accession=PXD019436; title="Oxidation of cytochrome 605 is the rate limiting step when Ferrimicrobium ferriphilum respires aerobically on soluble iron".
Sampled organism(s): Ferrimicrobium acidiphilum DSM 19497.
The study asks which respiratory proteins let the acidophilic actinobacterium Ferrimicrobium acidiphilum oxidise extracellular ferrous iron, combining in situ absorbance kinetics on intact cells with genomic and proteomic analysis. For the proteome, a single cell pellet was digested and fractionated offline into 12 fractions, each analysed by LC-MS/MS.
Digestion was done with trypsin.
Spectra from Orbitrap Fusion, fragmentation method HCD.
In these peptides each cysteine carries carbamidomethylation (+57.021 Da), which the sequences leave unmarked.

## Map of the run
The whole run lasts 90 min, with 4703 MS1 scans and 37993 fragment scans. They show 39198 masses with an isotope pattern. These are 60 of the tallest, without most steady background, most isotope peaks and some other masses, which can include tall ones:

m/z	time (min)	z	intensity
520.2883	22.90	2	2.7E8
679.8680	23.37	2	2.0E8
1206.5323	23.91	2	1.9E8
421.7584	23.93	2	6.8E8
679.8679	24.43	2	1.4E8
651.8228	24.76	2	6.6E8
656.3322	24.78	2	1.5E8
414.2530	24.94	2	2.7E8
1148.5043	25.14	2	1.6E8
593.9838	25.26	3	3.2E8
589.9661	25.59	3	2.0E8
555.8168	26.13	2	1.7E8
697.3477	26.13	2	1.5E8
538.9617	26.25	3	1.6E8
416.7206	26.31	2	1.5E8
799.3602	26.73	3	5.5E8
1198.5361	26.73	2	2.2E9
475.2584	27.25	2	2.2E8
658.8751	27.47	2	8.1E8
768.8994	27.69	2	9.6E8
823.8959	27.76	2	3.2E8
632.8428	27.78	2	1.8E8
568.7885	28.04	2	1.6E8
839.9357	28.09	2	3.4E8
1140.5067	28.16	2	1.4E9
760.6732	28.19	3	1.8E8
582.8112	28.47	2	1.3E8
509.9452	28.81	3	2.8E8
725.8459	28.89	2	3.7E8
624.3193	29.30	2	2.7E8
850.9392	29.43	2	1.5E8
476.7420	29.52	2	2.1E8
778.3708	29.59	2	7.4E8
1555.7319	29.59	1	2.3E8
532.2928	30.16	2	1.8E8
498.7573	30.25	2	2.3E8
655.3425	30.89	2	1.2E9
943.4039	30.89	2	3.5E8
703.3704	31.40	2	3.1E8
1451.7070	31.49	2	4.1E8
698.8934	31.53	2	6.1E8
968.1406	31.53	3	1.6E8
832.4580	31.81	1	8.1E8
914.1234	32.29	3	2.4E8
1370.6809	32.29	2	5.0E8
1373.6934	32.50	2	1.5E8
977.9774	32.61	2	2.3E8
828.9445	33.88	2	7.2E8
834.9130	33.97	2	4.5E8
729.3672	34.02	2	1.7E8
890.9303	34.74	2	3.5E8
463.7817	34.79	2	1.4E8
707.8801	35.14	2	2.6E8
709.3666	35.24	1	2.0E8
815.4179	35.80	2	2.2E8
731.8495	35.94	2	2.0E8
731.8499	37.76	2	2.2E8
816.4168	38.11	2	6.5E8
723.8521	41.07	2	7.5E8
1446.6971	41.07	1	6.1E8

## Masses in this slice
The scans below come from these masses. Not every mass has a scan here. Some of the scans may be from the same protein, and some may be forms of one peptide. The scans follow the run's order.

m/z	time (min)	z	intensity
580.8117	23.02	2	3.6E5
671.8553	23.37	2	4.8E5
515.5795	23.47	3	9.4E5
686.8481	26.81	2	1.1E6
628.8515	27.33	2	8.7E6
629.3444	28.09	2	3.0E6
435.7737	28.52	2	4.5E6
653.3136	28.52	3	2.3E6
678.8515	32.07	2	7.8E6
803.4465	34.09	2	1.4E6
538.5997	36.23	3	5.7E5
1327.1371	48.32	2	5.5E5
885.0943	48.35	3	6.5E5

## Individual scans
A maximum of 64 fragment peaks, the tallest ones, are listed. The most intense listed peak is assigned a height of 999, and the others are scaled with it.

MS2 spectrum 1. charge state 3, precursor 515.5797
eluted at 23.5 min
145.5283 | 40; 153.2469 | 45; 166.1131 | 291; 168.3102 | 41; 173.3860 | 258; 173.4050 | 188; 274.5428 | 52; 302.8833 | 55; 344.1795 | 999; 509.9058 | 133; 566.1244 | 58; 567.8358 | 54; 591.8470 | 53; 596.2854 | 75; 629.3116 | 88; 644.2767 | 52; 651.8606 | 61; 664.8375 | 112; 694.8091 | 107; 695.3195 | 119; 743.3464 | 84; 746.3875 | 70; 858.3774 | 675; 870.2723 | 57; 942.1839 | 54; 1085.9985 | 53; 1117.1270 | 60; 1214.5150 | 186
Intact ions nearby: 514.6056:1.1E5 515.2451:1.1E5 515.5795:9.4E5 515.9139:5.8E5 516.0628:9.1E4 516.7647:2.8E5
Fragment matches: y2++ +RR 166.1131; y6++ 344.1795; y11++ 694.8091; b4 596.2854; b5 +F 743.3464; b6 +D 858.3774; b10 1214.5150; precursor-NH3+++ 509.9058
Top candidate: RFEYFDSGPDRR
Confidence in the match: 90%
Not ruled out: none found
Protein: Putative aminoacrylate hydrolase RutD (rutD2, A0A0D8FU53)

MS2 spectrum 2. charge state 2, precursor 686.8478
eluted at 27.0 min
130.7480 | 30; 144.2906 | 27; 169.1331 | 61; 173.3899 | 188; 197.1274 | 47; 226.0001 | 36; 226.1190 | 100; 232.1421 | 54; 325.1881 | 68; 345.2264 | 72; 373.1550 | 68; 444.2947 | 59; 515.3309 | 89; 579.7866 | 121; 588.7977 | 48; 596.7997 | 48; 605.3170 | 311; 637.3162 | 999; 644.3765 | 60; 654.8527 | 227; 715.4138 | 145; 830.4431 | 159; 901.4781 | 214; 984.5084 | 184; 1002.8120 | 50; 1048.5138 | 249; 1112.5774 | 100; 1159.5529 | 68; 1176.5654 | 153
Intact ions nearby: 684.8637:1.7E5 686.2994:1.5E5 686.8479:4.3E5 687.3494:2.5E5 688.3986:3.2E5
Fragment matches: y2 +GR 232.1421; y3 +L 345.2264; y4 +V 444.2947; y5 +A 515.3309; y6 +E 644.3765; y7 +A 715.4138; y8 +D 830.4431; y9 +A 901.4781; y10 +M(+15.99) 1048.5138; y11 +Q 1176.5654; y12++ +P 637.3162; b2 +VP 197.1274; b3 +Q 325.1881; y11-CH4SO 1112.5774; y11-NH3 1159.5529; y11-H2O++ 579.7866; y12-CH4SO++ 605.3170; a2 169.1331; precursor-CH4SO++ 654.8527; internal PQ 226.1190; internal PQM(+15.99) 373.1550
Top candidate: VPQM(+15.99)ADAEAVLGR
Confidence in the match: 99%
Not ruled out: none found
Protein: Hydroxymethylglutaryl-CoA lyase YngG (yngG2, A0A0D8FUS3)

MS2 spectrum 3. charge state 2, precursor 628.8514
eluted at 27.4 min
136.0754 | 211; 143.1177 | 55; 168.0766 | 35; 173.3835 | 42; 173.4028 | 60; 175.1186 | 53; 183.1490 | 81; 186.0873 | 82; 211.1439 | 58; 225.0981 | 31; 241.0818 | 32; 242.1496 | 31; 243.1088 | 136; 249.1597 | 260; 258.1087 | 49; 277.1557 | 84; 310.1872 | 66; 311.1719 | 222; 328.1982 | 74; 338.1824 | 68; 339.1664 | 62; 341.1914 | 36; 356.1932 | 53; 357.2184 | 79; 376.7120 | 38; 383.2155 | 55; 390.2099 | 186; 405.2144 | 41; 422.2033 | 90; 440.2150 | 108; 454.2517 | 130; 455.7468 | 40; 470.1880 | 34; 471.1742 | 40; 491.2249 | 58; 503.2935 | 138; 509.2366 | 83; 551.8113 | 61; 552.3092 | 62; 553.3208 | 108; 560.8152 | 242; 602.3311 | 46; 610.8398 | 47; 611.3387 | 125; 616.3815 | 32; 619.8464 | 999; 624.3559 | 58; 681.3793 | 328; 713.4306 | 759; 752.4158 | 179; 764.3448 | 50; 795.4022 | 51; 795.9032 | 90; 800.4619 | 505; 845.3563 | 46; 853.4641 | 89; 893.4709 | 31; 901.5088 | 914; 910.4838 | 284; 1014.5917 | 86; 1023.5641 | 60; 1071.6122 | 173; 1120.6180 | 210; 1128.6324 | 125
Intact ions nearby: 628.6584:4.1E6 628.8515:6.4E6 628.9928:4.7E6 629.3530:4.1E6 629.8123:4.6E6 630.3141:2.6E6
Fragment matches: y1 +R 175.1186; y4 +GAS 390.2099; y5 +I 503.2935; y6 +I 616.3815; y7 +P 713.4306; y7++ 357.2184; y8 +S 800.4619; y9 +T 901.5088; y10 +I 1014.5917; y11 +G 1071.6122; y12 +G 1128.6324; b2 +QG 186.0873; b3 +G 243.1088; b4 +I 356.1932; b2-H2O 168.0766; b3-H2O 225.0981; b4-H2O 338.1824; b4-NH3 339.1664; b5-NH3 440.2150; a4 328.1982; precursor-H2O++ 619.8464; internal PI-CO 183.1490; internal PI 211.1439; internal IGA 242.1496
Top candidate: QGGITSPIIGASR
Confidence in the match: 99%
Not ruled out: none found
Protein: L-glyceraldehyde 3-phosphate reductase (gpr3, A0A0D8FSN1)
Apparently also in the isolation window: YLQEETPLGTAGAVAHAR [z=3] - b2 277.1557; y3 383.2155; b3 405.2144; y4 454.2517; y5 553.3208; y6 624.3559; y7 681.3793; y8 752.4158; b6 764.3448; y9 853.4641; y10 910.4838; y11 1023.5641; y12 1120.6180

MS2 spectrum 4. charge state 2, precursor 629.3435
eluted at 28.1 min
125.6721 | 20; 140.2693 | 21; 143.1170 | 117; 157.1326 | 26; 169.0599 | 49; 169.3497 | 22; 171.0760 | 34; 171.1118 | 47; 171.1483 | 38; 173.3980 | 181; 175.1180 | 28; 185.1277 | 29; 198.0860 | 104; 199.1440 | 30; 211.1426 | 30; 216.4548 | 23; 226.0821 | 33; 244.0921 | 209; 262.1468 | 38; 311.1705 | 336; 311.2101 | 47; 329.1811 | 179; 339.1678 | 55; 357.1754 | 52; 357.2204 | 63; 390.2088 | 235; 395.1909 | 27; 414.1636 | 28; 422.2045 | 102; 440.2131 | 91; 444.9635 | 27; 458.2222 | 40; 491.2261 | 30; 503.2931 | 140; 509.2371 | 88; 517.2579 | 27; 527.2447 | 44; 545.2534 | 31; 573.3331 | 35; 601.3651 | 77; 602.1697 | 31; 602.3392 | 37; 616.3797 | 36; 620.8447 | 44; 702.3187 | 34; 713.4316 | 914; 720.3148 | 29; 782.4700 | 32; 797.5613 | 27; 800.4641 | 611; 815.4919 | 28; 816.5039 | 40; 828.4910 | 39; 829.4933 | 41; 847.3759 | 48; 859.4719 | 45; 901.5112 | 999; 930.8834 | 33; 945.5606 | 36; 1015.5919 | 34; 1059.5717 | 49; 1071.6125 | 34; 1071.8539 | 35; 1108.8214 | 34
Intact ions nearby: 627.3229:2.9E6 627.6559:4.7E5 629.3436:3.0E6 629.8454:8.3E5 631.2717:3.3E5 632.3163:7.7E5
Against scan 3, the neutral mass is about 0.98 Da heavier. Shared peaks include that scan's y4, y5, y6, y7, y7++, y8, y9 and y11. Shifted by that mass: that scan's b3 to 244.0921, b4 to 357.1754.
Fragment matches: y1 +R 175.1180; y2 +S 262.1468; y4 +GA 390.2088; y5 +I 503.2931; y6 +I 616.3797; y7 +P 713.4316; y7++ 357.2204; y8 +S 800.4641; y9 +T 901.5112; y11 +GI 1071.6125; b3 +Q(+0.98)GG 244.0921; b4 +I 357.1754; b5 +T 458.2222; b6 +S 545.2534; b2-H2O 169.0599; b3-H2O 226.0821; b4-H2O 339.1678; b5-H2O 440.2131; b6-H2O 527.2447; a4 329.1811; a6 517.2579; internal GI-CO 143.1170; internal GI 171.1118; internal PI 211.1426
Top candidate: Q(+0.98)GGITSPIIGASR
Confidence in the match: 99%
Not ruled out: none found
Protein: L-glyceraldehyde 3-phosphate reductase (gpr3, A0A0D8FSN1)

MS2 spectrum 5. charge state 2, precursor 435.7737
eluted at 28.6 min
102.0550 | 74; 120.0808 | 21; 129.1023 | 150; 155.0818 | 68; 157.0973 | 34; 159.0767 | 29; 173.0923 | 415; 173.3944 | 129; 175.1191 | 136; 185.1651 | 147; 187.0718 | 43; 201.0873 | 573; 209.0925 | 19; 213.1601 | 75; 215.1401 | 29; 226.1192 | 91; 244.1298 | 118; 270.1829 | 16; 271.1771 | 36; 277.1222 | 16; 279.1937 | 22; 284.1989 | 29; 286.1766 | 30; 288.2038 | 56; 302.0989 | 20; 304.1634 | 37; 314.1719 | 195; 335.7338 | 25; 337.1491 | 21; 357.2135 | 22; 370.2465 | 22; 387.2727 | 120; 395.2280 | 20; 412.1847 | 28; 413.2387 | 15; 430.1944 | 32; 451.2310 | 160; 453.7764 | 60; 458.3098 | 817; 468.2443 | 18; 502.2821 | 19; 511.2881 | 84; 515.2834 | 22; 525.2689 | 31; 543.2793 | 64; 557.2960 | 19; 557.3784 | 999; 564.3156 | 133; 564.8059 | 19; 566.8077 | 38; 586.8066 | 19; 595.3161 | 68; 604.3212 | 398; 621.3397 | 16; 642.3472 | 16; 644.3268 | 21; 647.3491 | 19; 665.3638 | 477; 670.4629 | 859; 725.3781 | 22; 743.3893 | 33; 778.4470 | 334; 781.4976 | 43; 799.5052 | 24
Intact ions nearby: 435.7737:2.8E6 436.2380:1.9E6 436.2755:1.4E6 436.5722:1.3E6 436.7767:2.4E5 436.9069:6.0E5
Fragment matches: y1 +R 175.1191; y2 +L 288.2038; y3 +V 387.2727; y4 +A 458.3098; y5 +V 557.3784; y5++ 279.1937; y6 +I 670.4629; y6++ 335.7338; y7 +E 799.5052; b2 +AE 201.0873; b3 +I 314.1719; b4 +V 413.2387; y2-NH3 271.1771; y3-NH3 370.2465; y7-H2O 781.4976; b4-H2O 395.2280; a2 173.0923; a3 286.1766; internal IV-CO 185.1651; internal IV 213.1601; internal VAV 270.1829; internal IVA 284.1989; imm. E 102.0550
Top candidate: AEIVAVLR
Confidence in the match: 99%
Not ruled out: none found
Protein: Putative cytochrome P450 124 (FEAC_27970, A0A0D8FT83)
Apparently also in the isolation window: VGEDKITLFER [z=3] - b2 157.0973; y2 304.1634; y3 451.2310; y4 564.3156; b6 642.3472; y5 665.3638; y6 778.4470

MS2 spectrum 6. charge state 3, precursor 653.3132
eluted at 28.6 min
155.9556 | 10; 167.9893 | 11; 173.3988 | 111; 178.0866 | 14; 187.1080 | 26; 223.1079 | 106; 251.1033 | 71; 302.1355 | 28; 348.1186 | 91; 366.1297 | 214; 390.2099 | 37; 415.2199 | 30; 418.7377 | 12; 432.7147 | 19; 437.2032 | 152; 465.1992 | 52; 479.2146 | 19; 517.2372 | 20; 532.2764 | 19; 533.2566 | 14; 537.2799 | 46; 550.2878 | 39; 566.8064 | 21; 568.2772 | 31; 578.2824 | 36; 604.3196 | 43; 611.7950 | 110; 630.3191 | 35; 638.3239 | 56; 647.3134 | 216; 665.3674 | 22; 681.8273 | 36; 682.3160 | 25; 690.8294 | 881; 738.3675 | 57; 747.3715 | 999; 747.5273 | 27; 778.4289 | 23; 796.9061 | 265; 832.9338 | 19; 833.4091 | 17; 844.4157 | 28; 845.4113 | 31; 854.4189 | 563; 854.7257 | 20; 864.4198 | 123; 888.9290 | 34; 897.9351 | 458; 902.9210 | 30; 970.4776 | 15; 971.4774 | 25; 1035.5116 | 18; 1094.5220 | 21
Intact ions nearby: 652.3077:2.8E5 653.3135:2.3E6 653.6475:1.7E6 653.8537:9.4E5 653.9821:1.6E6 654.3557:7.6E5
Fragment matches: y4 390.2099; y5 +F 537.2799; y6 +T 638.3239; y8 +PE 864.4198; y8++ 432.7147; y10++ +RD 568.2772; y11++ +S 611.7950; y12++ +A 647.3134; y13++ +S 690.8294; y14++ +L 747.3715; y15++ +V 796.9061; y16++ +D 854.4189; y17++ +S 897.9351; b2 +YS 251.1033; b3 +D 366.1297; b4 +V 465.1992; b5 +L 578.2824; b10 1094.5220; y13-H2O++ 681.8273; y13-NH3++ 682.3160; y14-H2O++ 738.3675; y16-H2O++ 845.4113; y17-H2O++ 888.9290; b3-H2O 348.1186; a2 223.1079; a4 437.2032; a5 550.2878; internal SDV 302.1355; internal SDVL 415.2199
Top candidate: YSDVLSASRDPETFASGR
Confidence in the match: 99%
Not ruled out: none found
Protein: Putative cytochrome P450 124 (FEAC_27970, A0A0D8FT83)

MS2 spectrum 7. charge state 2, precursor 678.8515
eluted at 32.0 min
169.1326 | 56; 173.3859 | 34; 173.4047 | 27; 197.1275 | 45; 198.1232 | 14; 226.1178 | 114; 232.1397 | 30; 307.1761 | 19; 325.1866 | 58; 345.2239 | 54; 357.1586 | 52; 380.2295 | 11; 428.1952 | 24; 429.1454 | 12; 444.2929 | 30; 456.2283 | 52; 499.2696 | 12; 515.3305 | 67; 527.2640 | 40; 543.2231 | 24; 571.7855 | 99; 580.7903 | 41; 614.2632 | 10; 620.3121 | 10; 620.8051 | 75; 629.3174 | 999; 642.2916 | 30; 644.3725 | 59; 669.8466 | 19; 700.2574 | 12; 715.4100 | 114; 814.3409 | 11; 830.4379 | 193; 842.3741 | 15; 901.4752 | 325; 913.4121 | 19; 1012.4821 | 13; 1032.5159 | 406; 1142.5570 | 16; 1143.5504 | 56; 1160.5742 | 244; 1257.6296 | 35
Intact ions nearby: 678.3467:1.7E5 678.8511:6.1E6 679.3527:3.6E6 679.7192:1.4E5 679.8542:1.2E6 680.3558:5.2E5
Against scan 2, this peptide measures about 15.99 Da lighter. The peaks in common include scan 2's y2, y3, y4, y5, y6, y7, y8 and y9. Shifted by that mass, divided by the ion's charge: that scan's y10 to 1032.5159, y11 to 1160.5742, y12++ to 629.3174.
Fragment matches: y2 +GR 232.1397; y3 +L 345.2239; y4 +V 444.2929; y5 +A 515.3305; y6 +E 644.3725; y7 +A 715.4100; y8 +D 830.4379; y9 +A 901.4752; y10 +M 1032.5159; y11 +Q 1160.5742; y11++ 580.7903; y12 +P 1257.6296; y12++ 629.3174; b2 +VP 197.1275; b3 +Q 325.1866; b4 +M 456.2283; b5 +A 527.2640; b6 +D 642.2916; b8 +AE 842.3741; b9 +A 913.4121; b10 +V 1012.4821; y11-H2O 1142.5570; y11-NH3 1143.5504; y11-H2O++ 571.7855; y12-H2O++ 620.3121; y12-NH3++ 620.8051; b3-H2O 307.1761; a2 169.1326; a5 499.2696; precursor-H2O++ 669.8466; internal PQ-CO 198.1232; internal PQ 226.1178; internal PQM 357.1586; internal PQMA 428.1952; internal PQMAD 543.2231; internal PQMADA 614.2632
Top candidate: VPQMADAEAVLGR
Confidence in the match: 99%
Not ruled out: none found
Protein: Hydroxymethylglutaryl-CoA lyase YngG (yngG2, A0A0D8FUS3)

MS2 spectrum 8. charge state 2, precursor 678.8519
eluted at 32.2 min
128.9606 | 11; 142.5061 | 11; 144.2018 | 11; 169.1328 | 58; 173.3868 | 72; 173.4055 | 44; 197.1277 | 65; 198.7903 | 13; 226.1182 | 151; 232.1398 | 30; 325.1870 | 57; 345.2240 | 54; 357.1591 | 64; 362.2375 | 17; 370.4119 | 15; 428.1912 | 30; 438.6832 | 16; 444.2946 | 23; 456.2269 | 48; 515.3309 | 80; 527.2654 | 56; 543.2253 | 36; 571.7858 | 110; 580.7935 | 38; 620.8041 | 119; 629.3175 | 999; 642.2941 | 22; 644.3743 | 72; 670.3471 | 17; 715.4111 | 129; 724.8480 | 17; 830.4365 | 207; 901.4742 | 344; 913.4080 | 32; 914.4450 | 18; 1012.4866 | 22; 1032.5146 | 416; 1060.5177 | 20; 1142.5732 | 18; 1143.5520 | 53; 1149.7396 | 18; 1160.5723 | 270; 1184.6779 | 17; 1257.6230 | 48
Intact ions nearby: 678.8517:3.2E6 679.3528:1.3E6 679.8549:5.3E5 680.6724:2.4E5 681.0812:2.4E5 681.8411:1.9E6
The same precursor as scan 7 and at about the same time. Recurring here: scan 7's y7, y8, y9, y10, y11, y11++, y12 and y12++.
Fragment matches: y2 +GR 232.1398; y3 +L 345.2240; y4 +V 444.2946; y5 +A 515.3309; y6 +E 644.3743; y7 +A 715.4111; y8 +D 830.4365; y9 +A 901.4742; y10 +M 1032.5146; y11 +Q 1160.5723; y11++ 580.7935; y12 +P 1257.6230; y12++ 629.3175; b2 +VP 197.1277; b3 +Q 325.1870; b4 +M 456.2269; b5 +A 527.2654; b6 +D 642.2941; b9 +AEA 913.4080; b10 +V 1012.4866; y11-H2O 1142.5732; y11-NH3 1143.5520; y11-H2O++ 571.7858; y12-NH3++ 620.8041; a2 169.1328; internal PQ 226.1182; internal PQM 357.1591; internal PQMAD 543.2253
Top candidate: VPQMADAEAVLGR
Confidence in the match: 99%
Not ruled out: none found
Protein: Hydroxymethylglutaryl-CoA lyase YngG (yngG2, A0A0D8FUS3)

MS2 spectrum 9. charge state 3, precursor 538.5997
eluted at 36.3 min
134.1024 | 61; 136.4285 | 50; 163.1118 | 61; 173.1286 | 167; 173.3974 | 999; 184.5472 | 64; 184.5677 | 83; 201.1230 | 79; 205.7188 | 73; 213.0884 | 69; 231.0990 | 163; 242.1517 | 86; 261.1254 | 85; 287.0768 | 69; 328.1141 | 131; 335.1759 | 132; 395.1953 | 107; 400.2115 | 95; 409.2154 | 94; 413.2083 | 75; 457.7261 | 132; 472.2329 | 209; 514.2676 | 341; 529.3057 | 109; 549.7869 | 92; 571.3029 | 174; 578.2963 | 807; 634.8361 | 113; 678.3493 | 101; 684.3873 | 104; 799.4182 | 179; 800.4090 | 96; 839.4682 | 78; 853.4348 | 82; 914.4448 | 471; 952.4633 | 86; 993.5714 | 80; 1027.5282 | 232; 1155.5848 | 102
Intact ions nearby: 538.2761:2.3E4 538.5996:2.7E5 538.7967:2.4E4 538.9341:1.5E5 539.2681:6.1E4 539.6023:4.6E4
Fragment matches: y3 +MGK 335.1759; y4 +H 472.2329; y5 +V 571.3029; y6 +L 684.3873; y7 +D 799.4182; y7++ 400.2115; y8 +D 914.4448; y8++ 457.7261; y9 +L 1027.5282; y9++ 514.2676; y10++ +A 549.7869; y11 +G 1155.5848; y11++ 578.2963; y12++ +L 634.8361; y13++ +S 678.3493; b3-H2O 328.1141; a2 231.0990; internal SL-CO 173.1286; internal SL 201.1230; internal LGA 242.1517
Top candidate: EESLGALDDLVHMGK
Confidence in the match: 99%
Not ruled out: none found
Protein: L-glyceraldehyde 3-phosphate reductase (gpr3, A0A0D8FSN1)

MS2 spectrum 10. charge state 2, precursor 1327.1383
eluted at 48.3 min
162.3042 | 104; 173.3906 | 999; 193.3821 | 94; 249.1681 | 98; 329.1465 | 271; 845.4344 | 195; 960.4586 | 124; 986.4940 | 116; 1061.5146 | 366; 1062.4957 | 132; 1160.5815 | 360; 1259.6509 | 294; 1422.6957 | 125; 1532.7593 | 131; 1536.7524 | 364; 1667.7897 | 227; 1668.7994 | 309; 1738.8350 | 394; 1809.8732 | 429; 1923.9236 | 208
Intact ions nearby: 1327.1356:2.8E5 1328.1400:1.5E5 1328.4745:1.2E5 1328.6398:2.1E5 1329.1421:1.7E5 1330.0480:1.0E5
Fragment matches: y7 845.4344; y8 +D 960.4586; y9 +T 1061.5146; y10 +V 1160.5815; y11 +V 1259.6509; y12 +Y 1422.6957; y13 +N 1536.7524; y14 +M 1667.7897; y15 +A 1738.8350; y16 +A 1809.8732; b3 +AEQ 329.1465; b10 986.4940; y14 13C 1668.7994
Top candidate: AEQLSDSIAAMNYVVTDELDAELR
Confidence in the match: 90%
Not ruled out: none found
Protein: L-glyceraldehyde 3-phosphate reductase (gpr3, A0A0D8FSN1)

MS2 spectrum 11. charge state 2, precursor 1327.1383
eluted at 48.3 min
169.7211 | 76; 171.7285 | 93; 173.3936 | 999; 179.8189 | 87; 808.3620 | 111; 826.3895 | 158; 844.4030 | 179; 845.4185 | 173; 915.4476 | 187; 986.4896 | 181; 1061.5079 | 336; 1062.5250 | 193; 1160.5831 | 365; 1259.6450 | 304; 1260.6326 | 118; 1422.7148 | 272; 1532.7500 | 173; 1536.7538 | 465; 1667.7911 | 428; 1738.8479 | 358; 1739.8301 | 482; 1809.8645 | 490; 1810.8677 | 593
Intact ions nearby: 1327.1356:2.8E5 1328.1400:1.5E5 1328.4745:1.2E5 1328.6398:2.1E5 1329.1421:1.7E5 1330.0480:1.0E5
Same precursor as scan 10 and at about the same time. Shared peaks include scan 10's y9, y10, y11, y12, y13, y14, y15 and y16.
Fragment matches: y9 1061.5079; y10 +V 1160.5831; y11 +V 1259.6450; y12 +Y 1422.7148; y13 +N 1536.7538; y14 +M 1667.7911; y15 +A 1738.8479; y16 +A 1809.8645; b8 844.4030; b9 +A 915.4476; b10 +A 986.4896; b8-H2O 826.3895; y16 13C 1810.8677
Top candidate: AEQLSDSIAAMNYVVTDELDAELR
Confidence in the match: 90%
Not ruled out: none found
Protein: L-glyceraldehyde 3-phosphate reductase (gpr3, A0A0D8FSN1)

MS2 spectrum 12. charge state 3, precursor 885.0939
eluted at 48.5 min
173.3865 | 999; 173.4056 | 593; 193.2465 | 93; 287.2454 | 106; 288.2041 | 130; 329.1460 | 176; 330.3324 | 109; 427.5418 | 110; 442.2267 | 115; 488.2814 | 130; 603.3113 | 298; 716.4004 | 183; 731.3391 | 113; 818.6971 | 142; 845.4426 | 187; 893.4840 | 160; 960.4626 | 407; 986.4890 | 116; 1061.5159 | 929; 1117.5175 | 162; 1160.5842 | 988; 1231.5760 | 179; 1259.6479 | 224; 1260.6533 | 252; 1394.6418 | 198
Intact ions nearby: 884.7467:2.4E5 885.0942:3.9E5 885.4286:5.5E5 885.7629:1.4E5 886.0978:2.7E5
The same neutral mass as scan 10, at another charge and at about the same time. Recurring here: that scan's b3, b10, y7, y8, y9, y10 and y11.
Fragment matches: y2 +LR 288.2041; y4 +AE 488.2814; y5 +D 603.3113; y6 +L 716.4004; y7 +E 845.4426; y8 +D 960.4626; y9 +T 1061.5159; y10 +V 1160.5842; y11 +V 1259.6479; b3 +AEQ 329.1460; b4 +L 442.2267; b10 986.4890; b11 +M 1117.5175; b12 +N 1231.5760; b13 +Y 1394.6418; y11 13C 1260.6533
Top candidate: AEQLSDSIAAMNYVVTDELDAELR
Confidence in the match: 99%
Not ruled out: none found
Protein: L-glyceraldehyde 3-phosphate reductase (gpr3, A0A0D8FSN1)

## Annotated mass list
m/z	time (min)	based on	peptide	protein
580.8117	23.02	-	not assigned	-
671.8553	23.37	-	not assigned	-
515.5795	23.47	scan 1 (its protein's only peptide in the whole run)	RFEYFDSGPDRR	rutD2 (rests on one peptide)
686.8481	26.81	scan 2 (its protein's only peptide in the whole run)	VPQM(+15.99)ADAEAVLGR	yngG2 (rests on one peptide)
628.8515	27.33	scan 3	QGGITSPIIGASR	gpr3
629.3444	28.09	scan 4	Q(+0.98)GGITSPIIGASR	gpr3
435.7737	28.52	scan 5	AEIVAVLR	Putative cytochrome P450 124 (A0A0D8FT83)
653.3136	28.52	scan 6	YSDVLSASRDPETFASGR	Putative cytochrome P450 124 (A0A0D8FT83)
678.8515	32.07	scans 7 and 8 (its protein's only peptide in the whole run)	VPQMADAEAVLGR	yngG2 (rests on one peptide)
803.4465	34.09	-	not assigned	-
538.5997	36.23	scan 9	EESLGALDDLVHMGK	gpr3
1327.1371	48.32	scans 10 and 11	AEQLSDSIAAMNYVVTDELDAELR	gpr3
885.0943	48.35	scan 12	AEQLSDSIAAMNYVVTDELDAELR	gpr3

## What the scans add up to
- Scans 3, 4, 9, 10, 11 and 12: 3 peptides of L-glyceraldehyde 3-phosphate reductase (gpr3, A0A0D8FSN1). These scans cover residues 137-151 and 283-319 of its 332 residues.
- Scans 5 and 6: 2 peptides of Putative cytochrome P450 124 (FEAC_27970, A0A0D8FT83). These scans cover residues 71-88 and 384-391 of its 425 residues.